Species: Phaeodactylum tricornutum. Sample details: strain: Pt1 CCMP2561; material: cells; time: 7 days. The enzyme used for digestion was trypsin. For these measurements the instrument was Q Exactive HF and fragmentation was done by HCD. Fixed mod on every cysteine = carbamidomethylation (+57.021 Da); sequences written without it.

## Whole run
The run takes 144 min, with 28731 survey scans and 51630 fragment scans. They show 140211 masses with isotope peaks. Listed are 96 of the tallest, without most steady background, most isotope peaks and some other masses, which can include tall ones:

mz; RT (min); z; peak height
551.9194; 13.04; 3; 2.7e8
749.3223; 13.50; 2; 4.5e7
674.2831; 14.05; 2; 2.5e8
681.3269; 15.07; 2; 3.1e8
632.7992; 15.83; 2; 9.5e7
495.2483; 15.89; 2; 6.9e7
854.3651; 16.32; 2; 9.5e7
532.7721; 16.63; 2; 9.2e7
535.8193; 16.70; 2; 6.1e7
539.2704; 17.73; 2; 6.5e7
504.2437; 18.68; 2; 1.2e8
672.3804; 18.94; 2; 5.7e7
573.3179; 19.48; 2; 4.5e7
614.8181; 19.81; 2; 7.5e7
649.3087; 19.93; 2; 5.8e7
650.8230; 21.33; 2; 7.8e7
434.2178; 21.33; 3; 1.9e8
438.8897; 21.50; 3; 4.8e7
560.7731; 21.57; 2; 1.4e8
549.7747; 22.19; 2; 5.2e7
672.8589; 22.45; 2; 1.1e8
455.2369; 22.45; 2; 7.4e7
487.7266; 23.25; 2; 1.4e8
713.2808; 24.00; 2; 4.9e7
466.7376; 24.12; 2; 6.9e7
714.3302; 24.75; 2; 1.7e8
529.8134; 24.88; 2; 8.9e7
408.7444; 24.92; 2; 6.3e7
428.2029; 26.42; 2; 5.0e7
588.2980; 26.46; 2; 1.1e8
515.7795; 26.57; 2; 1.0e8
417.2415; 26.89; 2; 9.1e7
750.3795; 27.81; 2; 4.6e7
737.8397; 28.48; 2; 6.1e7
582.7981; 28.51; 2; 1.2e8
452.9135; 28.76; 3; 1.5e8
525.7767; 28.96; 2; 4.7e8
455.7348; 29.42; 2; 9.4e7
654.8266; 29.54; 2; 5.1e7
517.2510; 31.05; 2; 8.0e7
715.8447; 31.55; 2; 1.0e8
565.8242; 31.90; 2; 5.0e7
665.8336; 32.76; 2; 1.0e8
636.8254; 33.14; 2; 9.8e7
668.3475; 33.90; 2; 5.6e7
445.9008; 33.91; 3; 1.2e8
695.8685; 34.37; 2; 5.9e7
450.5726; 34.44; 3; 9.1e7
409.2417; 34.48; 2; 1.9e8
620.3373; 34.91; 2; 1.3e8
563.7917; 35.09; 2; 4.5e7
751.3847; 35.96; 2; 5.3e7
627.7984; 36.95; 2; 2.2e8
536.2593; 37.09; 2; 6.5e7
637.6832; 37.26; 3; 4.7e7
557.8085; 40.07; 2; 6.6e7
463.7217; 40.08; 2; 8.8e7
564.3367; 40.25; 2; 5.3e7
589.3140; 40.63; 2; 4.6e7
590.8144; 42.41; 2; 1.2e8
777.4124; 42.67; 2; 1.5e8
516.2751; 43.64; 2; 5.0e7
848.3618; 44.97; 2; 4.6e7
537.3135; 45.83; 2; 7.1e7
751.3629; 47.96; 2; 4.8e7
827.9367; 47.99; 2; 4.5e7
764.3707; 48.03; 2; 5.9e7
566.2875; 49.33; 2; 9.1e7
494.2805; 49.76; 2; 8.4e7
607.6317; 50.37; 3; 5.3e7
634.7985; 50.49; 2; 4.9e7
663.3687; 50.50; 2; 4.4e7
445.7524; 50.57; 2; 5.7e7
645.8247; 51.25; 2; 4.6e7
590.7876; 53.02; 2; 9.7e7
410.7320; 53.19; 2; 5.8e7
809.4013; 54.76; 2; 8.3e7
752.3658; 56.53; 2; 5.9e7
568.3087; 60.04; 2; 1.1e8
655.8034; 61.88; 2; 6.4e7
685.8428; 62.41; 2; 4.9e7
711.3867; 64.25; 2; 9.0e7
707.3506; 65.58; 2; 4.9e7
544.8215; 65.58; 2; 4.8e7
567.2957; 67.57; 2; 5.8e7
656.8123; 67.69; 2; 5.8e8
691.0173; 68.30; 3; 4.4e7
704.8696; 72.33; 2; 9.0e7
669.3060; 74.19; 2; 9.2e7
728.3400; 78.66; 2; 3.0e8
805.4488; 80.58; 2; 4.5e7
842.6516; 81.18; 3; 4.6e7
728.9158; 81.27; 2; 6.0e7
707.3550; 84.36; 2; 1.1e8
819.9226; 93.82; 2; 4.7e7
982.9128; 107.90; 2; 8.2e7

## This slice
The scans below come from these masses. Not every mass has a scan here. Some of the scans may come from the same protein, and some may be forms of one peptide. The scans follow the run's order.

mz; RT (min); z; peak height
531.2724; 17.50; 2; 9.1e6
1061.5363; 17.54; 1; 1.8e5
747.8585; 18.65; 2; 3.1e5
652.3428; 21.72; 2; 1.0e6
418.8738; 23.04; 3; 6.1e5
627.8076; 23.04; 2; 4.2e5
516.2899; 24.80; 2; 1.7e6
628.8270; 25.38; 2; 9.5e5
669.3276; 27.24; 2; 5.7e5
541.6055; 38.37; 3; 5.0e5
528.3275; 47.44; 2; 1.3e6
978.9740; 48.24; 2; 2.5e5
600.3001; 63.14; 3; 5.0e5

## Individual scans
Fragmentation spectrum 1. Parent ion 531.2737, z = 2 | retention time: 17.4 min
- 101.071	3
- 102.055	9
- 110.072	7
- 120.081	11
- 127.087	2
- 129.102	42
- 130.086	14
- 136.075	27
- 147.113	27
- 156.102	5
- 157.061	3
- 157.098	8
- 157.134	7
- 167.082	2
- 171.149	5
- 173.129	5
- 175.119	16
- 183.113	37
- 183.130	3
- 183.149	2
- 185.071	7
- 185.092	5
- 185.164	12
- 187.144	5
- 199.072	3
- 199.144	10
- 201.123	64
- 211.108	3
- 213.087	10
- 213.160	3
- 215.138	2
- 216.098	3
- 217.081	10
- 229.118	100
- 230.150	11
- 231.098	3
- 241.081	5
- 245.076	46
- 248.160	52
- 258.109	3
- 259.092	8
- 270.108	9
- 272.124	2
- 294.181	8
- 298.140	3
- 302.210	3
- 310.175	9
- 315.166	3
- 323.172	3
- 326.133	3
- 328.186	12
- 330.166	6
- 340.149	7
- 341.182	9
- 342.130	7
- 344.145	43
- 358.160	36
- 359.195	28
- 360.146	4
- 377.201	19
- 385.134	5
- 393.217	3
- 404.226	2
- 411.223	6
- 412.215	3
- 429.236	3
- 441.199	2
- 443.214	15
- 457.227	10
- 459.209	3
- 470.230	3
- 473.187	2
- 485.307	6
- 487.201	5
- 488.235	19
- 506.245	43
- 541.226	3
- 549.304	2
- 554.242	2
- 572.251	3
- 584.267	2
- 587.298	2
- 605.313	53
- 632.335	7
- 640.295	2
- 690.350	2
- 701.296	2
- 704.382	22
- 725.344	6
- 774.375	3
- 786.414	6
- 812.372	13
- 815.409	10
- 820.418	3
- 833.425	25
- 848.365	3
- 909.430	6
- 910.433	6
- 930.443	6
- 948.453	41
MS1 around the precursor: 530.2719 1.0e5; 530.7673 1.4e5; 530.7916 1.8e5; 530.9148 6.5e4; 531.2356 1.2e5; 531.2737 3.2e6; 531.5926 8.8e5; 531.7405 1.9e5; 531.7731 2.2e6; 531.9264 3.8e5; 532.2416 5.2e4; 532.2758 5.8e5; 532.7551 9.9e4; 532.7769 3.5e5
Interpretation: IDEVVEETK
Certainty: near certain, 99%
From: Uncharacterized protein (PHATRDRAFT_48921, B7G8V8)
Peak annotations: y1 = 147.113 | y2 = 248.160 | y3 = 377.201 | y4 = 506.245 | y5 = 605.313 | y6 = 704.382 | y7 = 833.425 | y8 = 948.453 | b2 = 229.118 | b3 = 358.160 | b4 = 457.227 | y1-H2O = 129.102 | y1-NH3 = 130.086 | y2-H2O = 230.150 | y3-H2O = 359.195 | y4-H2O = 488.235 | y5-H2O = 587.298 | y7-H2O = 815.409 | y8-H2O = 930.443 | b2-H2O = 211.108 | b3-H2O = 340.149 | a2 = 201.123 | a3 = 330.166 | a4 = 429.236 | internal VV-CO = 171.149 | internal VV = 199.144 | internal ET-H2O = 213.087 | internal DE-CO = 217.081 | internal ET = 231.098 | internal EE-H2O = 241.081 | internal DE = 245.076 | internal EE = 259.092 | internal EVV-H2O = 310.175 | internal DEV-H2O = 326.133 | internal EVV = 328.186 | internal DEV = 344.145 | internal DEVV = 443.214 | internal VEET = 459.209 | imm. E = 102.055

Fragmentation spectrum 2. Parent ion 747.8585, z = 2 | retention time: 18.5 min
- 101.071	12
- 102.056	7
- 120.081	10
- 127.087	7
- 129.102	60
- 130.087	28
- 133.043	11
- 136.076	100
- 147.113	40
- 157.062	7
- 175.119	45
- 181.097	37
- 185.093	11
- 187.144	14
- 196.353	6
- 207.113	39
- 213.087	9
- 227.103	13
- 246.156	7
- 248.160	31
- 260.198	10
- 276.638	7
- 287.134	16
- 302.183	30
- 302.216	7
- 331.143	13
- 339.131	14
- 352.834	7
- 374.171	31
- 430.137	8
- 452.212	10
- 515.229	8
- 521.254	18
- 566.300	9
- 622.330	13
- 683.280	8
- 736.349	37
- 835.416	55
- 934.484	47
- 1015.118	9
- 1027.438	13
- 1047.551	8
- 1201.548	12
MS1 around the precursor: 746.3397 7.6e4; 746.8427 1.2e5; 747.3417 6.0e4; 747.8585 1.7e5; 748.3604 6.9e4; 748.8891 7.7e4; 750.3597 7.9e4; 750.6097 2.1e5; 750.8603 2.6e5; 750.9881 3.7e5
Interpretation: ETGCIVVSQSGETK
Certainty: near certain, 99%
From: Glutamine--fructose-6-phosphate aminotransferase [isomerizing] (GFA1, B7G6T5)
Peak annotations: y1 = 147.113 | y2 = 248.160 | y5 = 521.254 | y7 = 736.349 | y8 = 835.416 | y9 = 934.484 | y1-H2O = 129.102 | y1-NH3 = 130.087 | b2-H2O = 213.087 | b4-H2O = 430.137 | a1 = 102.056 | internal GCI = 331.143 | imm. Q = 101.071 | imm. C(cam) = 133.043

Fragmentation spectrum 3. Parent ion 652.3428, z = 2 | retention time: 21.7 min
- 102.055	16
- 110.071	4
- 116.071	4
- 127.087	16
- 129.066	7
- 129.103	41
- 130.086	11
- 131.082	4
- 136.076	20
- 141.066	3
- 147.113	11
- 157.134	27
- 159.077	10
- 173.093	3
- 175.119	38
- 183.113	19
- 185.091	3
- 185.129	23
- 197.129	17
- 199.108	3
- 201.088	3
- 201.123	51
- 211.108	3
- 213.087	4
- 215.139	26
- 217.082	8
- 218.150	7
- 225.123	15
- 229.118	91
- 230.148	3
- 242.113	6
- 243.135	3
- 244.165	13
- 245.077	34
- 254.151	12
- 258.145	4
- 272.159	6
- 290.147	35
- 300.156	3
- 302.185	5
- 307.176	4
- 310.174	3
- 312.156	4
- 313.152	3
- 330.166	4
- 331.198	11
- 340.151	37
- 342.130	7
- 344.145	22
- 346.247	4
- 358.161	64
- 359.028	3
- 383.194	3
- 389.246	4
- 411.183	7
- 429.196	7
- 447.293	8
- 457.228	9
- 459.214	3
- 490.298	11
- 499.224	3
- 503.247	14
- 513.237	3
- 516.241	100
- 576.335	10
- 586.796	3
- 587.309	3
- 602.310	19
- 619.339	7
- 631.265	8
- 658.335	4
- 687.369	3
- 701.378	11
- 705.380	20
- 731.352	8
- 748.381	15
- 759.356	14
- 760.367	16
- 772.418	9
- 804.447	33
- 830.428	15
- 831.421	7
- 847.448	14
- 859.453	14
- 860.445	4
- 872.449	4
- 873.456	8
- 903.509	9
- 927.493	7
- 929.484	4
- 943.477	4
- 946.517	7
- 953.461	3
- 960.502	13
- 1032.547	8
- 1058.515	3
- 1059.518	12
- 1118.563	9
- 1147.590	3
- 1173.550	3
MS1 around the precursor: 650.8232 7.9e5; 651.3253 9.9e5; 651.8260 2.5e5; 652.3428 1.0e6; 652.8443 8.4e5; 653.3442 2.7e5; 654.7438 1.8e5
Against scan 1, this peptide measures about 242.14 Da heavier. Recurring here: scan 1's b2, b3, b4 and y1. Moved by the same mass: that scan's y2 to 490.298 (y4 here), y3 to 619.339 (y5 here), y4 to 748.381 (y6 here), y5 to 847.448 (y7 here), y6 to 946.517 (y8 here).
Interpretation: IDEVVEETK[Carbamyl]AK
Certainty: very likely, 90%
From: Uncharacterized protein (PHATRDRAFT_48921, B7G8V8)
Peak annotations: y1 = 147.113 | y2 = 218.150 | y3 = 389.246 | y4 = 490.298 | y5 = 619.339 | y5(2+) = 310.174 | y6 = 748.381 | y7 = 847.448 | y8 = 946.517 | b2 = 229.118 | b3 = 358.161 | b4 = 457.228 | y1-H2O = 129.103 | y1-NH3 = 130.086 | y5-NH3 = 602.310 | y6-NH3 = 731.352 | y7-NH3 = 830.428 | y8-NH3 = 929.484 | y10-NH3 = 1173.550 | y10-H2O(2+) = 586.796 | b2-H2O = 211.108 | b3-H2O = 340.151 | a2 = 201.123 | a3 = 330.166 | internal DEV = 344.145 | imm. E = 102.055

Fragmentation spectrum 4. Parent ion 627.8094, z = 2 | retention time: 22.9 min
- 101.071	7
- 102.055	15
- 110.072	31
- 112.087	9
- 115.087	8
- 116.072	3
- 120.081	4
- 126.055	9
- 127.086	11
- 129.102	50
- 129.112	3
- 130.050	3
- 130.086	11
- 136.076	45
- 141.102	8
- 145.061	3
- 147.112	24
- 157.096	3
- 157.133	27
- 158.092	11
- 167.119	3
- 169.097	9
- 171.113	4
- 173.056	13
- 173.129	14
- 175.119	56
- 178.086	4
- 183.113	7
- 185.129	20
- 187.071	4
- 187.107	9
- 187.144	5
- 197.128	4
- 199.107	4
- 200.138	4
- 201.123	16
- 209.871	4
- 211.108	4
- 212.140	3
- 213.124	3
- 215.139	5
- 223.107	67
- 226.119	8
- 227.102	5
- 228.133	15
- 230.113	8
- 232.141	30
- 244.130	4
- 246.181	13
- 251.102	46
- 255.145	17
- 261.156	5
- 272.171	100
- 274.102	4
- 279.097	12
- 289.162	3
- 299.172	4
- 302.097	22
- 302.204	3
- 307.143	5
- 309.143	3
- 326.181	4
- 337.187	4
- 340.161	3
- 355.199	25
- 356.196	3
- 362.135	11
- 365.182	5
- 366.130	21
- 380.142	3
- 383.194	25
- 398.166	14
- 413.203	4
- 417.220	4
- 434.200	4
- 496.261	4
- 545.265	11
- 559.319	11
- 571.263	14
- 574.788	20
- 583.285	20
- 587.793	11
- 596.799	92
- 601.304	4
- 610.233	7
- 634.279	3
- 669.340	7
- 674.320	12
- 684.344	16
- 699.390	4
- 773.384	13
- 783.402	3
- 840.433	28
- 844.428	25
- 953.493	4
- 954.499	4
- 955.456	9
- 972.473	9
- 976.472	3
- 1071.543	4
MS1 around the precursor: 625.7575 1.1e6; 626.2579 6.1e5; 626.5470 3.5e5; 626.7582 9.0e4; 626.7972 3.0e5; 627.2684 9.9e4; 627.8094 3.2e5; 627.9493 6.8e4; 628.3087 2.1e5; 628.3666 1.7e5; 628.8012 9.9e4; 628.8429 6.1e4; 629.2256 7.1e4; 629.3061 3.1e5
Interpretation: DGEIGVLHSDGR
Certainty: near certain, 99%
From: Glutamine--fructose-6-phosphate aminotransferase [isomerizing] (GFA1, B7G6T5)
Peak annotations: y1 = 175.119 | y2 = 232.141 | y4 = 434.200 | y7 = 783.402 | y8 = 840.433 | b2 = 173.056 | b3 = 302.097 | b6 = 571.263 | y1-NH3 = 158.092 | a2 = 145.061 | a3 = 274.102 | imm. E = 102.055 | imm. H = 110.072 | imm. R-NH3 = 112.087 | imm. R = 129.112
Further peaks fit a co-eluting peptide: AIVQAVEQQGGR, 2+, precursor 628.34. Ions: b2 = 185.129 | y3 = 289.162 | y4 = 417.220 | y6 = 674.320 | y7 = 773.384 | y8 = 844.428

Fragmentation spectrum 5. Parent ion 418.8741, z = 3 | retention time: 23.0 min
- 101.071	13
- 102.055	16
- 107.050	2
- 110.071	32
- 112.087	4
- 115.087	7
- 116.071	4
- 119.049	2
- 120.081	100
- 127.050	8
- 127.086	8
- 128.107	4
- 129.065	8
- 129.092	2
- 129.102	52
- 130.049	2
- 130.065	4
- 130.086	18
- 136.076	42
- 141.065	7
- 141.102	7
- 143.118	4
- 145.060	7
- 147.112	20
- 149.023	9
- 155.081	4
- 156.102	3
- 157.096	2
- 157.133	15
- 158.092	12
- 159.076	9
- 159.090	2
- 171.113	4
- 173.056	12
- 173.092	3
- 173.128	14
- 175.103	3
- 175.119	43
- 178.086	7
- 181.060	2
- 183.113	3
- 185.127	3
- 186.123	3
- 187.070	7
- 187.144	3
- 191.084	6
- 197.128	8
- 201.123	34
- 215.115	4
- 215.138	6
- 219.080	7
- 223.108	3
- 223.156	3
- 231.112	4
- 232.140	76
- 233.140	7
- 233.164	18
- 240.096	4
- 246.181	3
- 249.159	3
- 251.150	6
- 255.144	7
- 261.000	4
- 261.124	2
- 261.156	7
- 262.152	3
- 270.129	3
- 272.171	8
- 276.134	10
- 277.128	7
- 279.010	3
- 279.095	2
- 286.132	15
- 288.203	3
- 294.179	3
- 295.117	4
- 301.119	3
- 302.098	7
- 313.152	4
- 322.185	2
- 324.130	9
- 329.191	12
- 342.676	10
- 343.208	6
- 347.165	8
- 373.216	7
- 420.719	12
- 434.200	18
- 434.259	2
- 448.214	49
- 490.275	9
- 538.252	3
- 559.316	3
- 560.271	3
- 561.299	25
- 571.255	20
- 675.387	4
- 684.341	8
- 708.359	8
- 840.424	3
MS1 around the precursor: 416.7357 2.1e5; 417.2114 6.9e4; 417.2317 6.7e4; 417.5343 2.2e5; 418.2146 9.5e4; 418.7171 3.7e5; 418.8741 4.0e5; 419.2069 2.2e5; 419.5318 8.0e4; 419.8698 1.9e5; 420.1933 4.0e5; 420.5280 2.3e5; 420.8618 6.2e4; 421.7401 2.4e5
Same neutral mass as scan 4, in a different charge state and at about the same time. Shared peaks include scan 4's b2, b3, y1, y2, y4 and y8.
Interpretation: DGEIGVLHSDGR
Certainty: near certain, 99%
From: Glutamine--fructose-6-phosphate aminotransferase [isomerizing] (GFA1, B7G6T5)
Peak annotations: y1 = 175.119 | y2 = 232.140 | y3 = 347.165 | y4 = 434.200 | y5 = 571.255 | y5(2+) = 286.132 | y6 = 684.341 | y6(2+) = 342.676 | y8 = 840.424 | y8(2+) = 420.719 | b2 = 173.056 | b3 = 302.098 | y1-NH3 = 158.092 | y2-NH3 = 215.115 | y5-H2O(2+) = 277.128 | a2 = 145.060 | imm. E = 102.055 | imm. H = 110.071 | imm. R-NH3 = 112.087

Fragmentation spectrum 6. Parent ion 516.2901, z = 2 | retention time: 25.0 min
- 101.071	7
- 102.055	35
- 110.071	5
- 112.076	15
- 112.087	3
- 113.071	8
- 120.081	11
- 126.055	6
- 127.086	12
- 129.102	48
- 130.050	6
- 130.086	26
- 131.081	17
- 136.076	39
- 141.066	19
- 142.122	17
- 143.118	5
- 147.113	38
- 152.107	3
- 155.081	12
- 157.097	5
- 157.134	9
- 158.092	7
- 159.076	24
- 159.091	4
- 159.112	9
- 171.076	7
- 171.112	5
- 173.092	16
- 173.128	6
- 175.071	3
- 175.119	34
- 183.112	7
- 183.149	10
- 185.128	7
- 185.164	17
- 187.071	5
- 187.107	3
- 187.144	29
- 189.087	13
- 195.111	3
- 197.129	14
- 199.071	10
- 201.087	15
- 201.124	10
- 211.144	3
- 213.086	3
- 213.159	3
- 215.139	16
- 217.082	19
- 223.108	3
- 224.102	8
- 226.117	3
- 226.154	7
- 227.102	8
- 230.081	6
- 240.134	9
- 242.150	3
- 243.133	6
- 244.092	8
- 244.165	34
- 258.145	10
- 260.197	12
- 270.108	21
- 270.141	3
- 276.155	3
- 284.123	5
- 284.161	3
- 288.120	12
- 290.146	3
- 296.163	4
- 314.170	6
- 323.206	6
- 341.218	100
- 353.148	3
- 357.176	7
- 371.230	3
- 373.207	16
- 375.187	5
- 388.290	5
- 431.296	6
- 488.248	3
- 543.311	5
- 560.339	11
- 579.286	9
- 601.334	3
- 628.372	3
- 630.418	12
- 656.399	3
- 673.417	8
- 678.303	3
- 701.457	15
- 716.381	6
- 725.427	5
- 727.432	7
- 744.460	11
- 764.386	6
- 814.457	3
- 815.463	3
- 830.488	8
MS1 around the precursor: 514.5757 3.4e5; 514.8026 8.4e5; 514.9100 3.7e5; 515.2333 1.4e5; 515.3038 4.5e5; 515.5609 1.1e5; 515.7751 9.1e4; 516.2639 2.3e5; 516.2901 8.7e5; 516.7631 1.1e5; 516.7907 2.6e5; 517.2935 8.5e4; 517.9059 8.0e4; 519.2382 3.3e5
Interpretation: ASEALEK[Carbamyl]IK
Certainty: very likely, 90%
From: Uncharacterized protein (PHATRDRAFT_48921, B7G8V8)
Peak annotations: y1 = 147.113 | y2 = 260.197 | y3 = 431.296 | y4 = 560.339 | y5 = 673.417 | y6 = 744.460 | b2 = 159.076 | b3 = 288.120 | y1-H2O = 129.102 | y1-NH3 = 130.086 | y4-NH3 = 543.311 | y5-NH3 = 656.399 | y6-NH3 = 727.432 | b2-H2O = 141.066 | b3-H2O = 270.108 | a2 = 131.081 | internal EAL = 314.170 | imm. E = 102.055

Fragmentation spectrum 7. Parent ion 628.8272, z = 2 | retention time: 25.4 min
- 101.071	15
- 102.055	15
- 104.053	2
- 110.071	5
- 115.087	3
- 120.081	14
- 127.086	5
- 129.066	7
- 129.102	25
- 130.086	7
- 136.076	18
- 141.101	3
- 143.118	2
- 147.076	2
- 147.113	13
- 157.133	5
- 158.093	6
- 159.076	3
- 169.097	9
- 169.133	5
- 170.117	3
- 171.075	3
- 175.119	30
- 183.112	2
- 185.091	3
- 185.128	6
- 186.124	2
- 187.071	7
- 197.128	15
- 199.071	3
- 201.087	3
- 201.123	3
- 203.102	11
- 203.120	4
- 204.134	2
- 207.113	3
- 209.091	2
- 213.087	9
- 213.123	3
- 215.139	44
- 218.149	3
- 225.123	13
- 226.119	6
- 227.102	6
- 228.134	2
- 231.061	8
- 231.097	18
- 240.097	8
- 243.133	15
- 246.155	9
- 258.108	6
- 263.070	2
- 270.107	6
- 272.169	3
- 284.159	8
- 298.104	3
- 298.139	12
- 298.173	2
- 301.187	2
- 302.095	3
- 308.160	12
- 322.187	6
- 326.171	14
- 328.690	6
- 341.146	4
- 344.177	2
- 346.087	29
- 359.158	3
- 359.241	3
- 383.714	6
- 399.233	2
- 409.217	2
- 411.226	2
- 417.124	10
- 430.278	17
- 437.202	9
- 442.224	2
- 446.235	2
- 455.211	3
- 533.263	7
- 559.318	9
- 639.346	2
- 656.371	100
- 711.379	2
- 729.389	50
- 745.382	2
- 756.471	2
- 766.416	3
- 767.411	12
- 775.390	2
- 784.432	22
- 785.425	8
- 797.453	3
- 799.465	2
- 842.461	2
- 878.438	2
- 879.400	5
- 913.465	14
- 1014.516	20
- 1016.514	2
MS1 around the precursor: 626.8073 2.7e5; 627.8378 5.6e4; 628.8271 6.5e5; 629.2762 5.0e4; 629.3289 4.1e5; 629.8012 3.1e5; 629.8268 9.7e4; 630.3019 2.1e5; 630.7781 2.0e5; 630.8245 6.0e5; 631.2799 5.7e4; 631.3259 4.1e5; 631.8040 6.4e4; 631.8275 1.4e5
Interpretation: ELTEQPEAIAR
Certainty: near certain, 99%
From: Glutamine--fructose-6-phosphate aminotransferase [isomerizing] (GFA1, B7G6T5)
Peak annotations: y1 = 175.119 | y2 = 246.155 | y3 = 359.241 | y4 = 430.278 | y5 = 559.318 | y6 = 656.371 | y6(2+) = 328.690 | y7 = 784.432 | y8 = 913.465 | y9 = 1014.516 | b2 = 243.133 | b3 = 344.177 | y1-NH3 = 158.093 | y6-NH3 = 639.346 | y7-H2O = 766.416 | y7-NH3 = 767.411 | y7-H2O(2+) = 383.714 | b2-H2O = 225.123 | b3-H2O = 326.171 | b4-H2O = 455.211 | a1 = 102.055 | a2 = 215.139 | internal AI-CO = 157.133 | internal AI = 185.128 | internal EA = 201.087 | internal TE-CO = 203.102 | internal PE-H2O = 209.091 | internal TE-H2O = 213.087 | internal QP = 226.119 | internal PE = 227.102 | internal TE = 231.097 | internal EQ-H2O = 240.097 | internal EQ = 258.108 | internal PEA = 298.139 | internal TEQ-H2O = 341.146 | internal TEQ = 359.158 | internal PEAI = 411.226 | imm. Q = 101.071

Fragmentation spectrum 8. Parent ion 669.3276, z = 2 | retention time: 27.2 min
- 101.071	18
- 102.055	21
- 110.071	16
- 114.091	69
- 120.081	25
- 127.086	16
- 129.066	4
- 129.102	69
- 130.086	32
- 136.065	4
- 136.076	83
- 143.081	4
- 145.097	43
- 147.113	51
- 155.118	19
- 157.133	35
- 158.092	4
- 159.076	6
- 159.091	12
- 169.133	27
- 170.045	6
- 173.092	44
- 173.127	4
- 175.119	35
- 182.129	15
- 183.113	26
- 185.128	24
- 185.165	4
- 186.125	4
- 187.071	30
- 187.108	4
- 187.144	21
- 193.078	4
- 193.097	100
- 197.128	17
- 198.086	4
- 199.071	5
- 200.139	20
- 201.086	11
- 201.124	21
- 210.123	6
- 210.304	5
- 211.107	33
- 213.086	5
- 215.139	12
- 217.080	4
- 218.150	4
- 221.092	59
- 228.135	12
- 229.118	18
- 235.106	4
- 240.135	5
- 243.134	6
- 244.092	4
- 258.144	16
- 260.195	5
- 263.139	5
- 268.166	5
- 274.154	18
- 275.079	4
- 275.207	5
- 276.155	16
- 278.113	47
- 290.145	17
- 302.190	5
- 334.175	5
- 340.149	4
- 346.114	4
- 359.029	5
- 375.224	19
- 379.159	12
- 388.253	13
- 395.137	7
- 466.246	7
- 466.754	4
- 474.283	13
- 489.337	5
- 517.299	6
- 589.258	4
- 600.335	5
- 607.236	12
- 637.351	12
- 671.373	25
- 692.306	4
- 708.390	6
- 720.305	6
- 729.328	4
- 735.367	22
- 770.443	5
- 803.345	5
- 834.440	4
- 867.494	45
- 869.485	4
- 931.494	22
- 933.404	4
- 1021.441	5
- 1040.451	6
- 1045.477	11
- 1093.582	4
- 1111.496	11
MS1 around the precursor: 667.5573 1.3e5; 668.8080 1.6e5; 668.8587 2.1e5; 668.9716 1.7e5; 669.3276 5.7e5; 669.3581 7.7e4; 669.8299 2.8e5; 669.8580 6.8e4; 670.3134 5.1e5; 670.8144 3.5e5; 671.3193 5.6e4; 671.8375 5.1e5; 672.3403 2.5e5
Interpretation: GYGEPVAM[Oxidation]EGALK
Certainty: very likely, 90%
From: Glutamine--fructose-6-phosphate aminotransferase [isomerizing] (GFA1, B7G6T5)
Peak annotations: y1 = 147.113 | y2 = 260.195 | y4 = 388.253 | y5 = 517.299 | y7 = 735.367 | y8 = 834.440 | y9 = 931.494 | y9(2+) = 466.246 | b2 = 221.092 | b3 = 278.113 | y1-H2O = 129.102 | y1-NH3 = 130.086 | y6-CH4SO = 600.335 | y7-CH4SO = 671.373 | y8-CH4SO = 770.443 | y9-CH4SO = 867.494 | b8-H2O = 803.345 | a2 = 193.097 | internal PVA = 268.166 | imm. E = 102.055 | imm. Y = 136.076

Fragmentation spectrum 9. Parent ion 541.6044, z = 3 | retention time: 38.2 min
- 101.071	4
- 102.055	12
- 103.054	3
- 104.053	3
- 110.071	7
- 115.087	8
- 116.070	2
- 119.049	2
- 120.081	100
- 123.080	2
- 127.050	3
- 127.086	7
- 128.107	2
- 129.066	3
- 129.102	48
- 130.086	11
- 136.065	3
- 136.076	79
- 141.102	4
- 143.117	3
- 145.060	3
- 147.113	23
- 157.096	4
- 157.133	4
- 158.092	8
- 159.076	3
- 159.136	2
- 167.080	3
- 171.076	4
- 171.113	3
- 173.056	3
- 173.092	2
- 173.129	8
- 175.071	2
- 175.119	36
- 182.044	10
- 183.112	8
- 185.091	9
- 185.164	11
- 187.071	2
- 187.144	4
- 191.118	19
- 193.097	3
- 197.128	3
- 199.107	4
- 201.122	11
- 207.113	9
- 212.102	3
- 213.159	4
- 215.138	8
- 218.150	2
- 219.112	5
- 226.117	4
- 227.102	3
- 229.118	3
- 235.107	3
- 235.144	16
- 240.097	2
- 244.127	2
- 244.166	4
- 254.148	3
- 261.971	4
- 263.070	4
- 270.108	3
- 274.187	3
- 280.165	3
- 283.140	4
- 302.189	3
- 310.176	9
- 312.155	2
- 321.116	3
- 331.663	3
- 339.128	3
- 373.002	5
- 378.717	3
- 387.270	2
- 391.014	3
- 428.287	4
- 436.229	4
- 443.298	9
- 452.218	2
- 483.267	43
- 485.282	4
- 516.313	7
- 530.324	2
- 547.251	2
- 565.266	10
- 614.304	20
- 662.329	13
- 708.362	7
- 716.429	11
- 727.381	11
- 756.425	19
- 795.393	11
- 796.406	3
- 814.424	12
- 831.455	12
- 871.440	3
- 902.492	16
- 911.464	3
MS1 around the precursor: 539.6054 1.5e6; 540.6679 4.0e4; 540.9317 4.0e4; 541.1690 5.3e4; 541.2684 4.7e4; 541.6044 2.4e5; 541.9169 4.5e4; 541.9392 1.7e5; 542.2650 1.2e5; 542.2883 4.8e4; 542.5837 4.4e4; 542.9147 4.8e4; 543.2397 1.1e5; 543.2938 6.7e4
Interpretation: FASDGDKADSIELVR
Certainty: near certain, 99%
From: Glutamine--fructose-6-phosphate aminotransferase [isomerizing] (GFA1, B7G6T5)
Peak annotations: y1 = 175.119 | y2 = 274.187 | y3 = 387.270 | y4 = 516.313 | y6 = 716.429 | y7 = 831.455 | y8 = 902.492 | b2 = 219.112 | y1-NH3 = 158.092 | y7-NH3 = 814.424 | a2 = 191.118 | imm. E = 102.055 | imm. F = 120.081

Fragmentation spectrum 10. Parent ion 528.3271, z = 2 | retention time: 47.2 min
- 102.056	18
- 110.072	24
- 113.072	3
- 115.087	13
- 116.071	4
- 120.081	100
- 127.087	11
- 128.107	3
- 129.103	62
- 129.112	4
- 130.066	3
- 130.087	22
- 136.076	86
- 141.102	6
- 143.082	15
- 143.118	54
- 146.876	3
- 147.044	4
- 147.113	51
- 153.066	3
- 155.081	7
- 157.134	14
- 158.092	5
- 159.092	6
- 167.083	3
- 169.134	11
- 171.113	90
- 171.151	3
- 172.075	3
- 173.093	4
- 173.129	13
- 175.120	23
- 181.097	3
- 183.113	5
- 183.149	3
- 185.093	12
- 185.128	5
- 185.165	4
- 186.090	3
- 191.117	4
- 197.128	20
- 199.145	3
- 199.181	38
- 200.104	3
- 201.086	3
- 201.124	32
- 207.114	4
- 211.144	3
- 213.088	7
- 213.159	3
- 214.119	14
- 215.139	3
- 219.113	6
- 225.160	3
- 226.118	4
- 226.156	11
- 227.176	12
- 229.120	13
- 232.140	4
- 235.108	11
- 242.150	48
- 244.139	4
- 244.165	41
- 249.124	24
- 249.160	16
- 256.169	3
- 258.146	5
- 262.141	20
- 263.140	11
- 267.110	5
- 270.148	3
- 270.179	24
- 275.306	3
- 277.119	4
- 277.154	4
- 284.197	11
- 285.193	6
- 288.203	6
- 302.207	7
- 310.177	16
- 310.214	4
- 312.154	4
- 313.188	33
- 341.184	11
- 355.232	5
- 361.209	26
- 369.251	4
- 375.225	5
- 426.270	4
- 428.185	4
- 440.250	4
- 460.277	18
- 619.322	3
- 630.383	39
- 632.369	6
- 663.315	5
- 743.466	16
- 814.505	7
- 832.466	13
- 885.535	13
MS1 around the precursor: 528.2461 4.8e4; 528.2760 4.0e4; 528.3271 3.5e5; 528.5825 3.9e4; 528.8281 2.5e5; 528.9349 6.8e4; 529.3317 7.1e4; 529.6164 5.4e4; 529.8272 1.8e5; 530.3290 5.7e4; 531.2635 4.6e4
Interpretation: VAAAIGIVVDK
Certainty: near certain, 99%
From: Uncharacterized protein (PHATRDRAFT_48921, B7G8V8)
Peak annotations: y1 = 147.113 | y2 = 262.141 | y3 = 361.209 | y4 = 460.277 | y6 = 630.383 | y7 = 743.466 | y8 = 814.505 | y9 = 885.535 | b2 = 171.113 | b3 = 242.150 | b4 = 313.188 | b5 = 426.270 | y1-H2O = 129.103 | y1-NH3 = 130.087 | a2 = 143.118 | a4 = 285.193 | internal AAA = 214.119 | internal GIV = 270.179 | internal IGI = 284.197 | internal AIGI = 355.232 | internal GIVV = 369.251

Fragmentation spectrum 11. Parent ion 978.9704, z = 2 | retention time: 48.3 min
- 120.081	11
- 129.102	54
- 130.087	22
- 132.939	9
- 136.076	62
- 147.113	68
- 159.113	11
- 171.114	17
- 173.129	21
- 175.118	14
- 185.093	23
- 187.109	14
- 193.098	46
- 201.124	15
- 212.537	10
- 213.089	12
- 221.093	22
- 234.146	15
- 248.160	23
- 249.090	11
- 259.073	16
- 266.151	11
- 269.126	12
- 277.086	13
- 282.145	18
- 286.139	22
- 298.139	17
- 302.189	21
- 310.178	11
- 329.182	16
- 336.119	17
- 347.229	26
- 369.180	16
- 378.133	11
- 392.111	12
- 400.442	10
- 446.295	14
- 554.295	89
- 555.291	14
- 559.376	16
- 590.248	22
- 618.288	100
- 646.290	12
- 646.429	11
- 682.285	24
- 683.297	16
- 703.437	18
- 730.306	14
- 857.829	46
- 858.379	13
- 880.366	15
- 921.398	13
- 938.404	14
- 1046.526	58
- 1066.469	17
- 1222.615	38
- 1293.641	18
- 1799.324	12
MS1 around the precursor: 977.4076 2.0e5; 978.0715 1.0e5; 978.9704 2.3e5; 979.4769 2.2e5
Interpretation: GYDSAGLATTDSDGSLVVTK
Certainty: near certain, 99%
From: Glutamine--fructose-6-phosphate aminotransferase [isomerizing] (GFA1, B7G6T5)
Peak annotations: y1 = 147.113 | y2 = 248.160 | y3 = 347.229 | y4 = 446.295 | y5 = 559.376 | y7 = 703.437 | y12 = 1222.615 | y13 = 1293.641 | b2 = 221.093 | b3 = 336.119 | y1-H2O = 129.102 | y1-NH3 = 130.087 | b7-H2O = 646.290 | a2 = 193.098 | internal SAGL = 329.182 | imm. Y = 136.076

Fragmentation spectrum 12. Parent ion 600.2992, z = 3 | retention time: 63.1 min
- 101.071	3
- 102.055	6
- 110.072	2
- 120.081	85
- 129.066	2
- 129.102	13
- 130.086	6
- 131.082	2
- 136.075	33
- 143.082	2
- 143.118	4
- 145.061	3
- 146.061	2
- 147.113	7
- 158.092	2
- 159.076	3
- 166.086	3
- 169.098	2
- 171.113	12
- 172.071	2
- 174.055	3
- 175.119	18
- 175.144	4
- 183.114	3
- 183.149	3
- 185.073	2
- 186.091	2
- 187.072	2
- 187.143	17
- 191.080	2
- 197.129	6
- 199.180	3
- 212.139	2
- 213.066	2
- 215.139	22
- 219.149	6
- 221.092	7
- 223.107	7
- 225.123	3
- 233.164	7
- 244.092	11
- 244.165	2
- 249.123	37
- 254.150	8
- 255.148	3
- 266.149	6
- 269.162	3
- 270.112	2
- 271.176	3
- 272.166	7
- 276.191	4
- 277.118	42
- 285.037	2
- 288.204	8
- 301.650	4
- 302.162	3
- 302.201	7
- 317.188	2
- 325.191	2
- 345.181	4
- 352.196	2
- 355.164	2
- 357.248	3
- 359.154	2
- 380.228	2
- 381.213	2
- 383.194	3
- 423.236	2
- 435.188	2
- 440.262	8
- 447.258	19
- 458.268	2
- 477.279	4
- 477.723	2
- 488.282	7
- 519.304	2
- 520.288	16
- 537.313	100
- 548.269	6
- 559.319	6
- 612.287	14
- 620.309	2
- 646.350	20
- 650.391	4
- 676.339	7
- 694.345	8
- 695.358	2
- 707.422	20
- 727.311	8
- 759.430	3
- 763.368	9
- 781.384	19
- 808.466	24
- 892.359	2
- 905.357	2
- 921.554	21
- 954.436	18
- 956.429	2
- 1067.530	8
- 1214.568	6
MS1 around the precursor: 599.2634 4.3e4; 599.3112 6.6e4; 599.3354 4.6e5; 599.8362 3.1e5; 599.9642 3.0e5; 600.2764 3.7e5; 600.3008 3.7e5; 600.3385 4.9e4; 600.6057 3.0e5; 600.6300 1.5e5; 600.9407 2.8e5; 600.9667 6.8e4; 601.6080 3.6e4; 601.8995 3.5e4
Interpretation: LGADQVFLGGLDGNHER as its M+1 isotope
Certainty: likely, 65%
Next best: anything else (long shot, 35%)
From: Glutamine--fructose-6-phosphate aminotransferase [isomerizing] (GFA1, B7G6T5), if the peptide is right
Peak annotations: y1 = 175.119 | y5 = 612.287 | y6 = 727.311 | y9 = 954.436 | y9(2+) = 477.723 | y10 = 1067.530 | b2 = 171.113 | y1-NH3 = 158.092 | a2 = 143.118 | internal GAD = 244.092 | imm. Q = 101.071 | imm. E = 102.055 | imm. H = 110.072 | imm. F = 120.081

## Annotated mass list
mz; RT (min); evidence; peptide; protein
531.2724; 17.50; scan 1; IDEVVEETK; Uncharacterized protein (B7G8V8)
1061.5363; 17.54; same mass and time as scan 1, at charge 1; IDEVVEETK; Uncharacterized protein (B7G8V8)
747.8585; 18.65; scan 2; ETGCIVVSQSGETK; GFA1
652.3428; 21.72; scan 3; IDEVVEETK[Carbamyl]AK; Uncharacterized protein (B7G8V8)
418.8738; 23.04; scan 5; DGEIGVLHSDGR; GFA1
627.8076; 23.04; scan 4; DGEIGVLHSDGR; GFA1
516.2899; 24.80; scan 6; ASEALEK[Carbamyl]IK; Uncharacterized protein (B7G8V8)
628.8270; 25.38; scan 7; ELTEQPEAIAR; GFA1
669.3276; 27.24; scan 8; GYGEPVAM[Oxidation]EGALK; GFA1
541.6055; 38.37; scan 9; FASDGDKADSIELVR; GFA1
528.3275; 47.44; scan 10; VAAAIGIVVDK; Uncharacterized protein (B7G8V8)
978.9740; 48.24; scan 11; GYDSAGLATTDSDGSLVVTK; GFA1
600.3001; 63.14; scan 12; LGADQVFLGGLDGNHER as its M+1 isotope (uncertain); GFA1, if the peptide is right

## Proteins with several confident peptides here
- Scans 1, 3, 6 and 10: 4 peptides of Uncharacterized protein (PHATRDRAFT_48921, B7G8V8). These scans cover residues 79-89, 101-109 and 112-122 of its 178 residues.
- Scans 2, 4, 5, 7, 8, 9 and 11: 6 peptides of Glutamine--fructose-6-phosphate aminotransferase [isomerizing] (GFA1, B7G6T5). These scans cover residues 11-45, 200-211, 240-250, 330-343 and 467-479 of its 606 residues. Scan 12 may belong here too.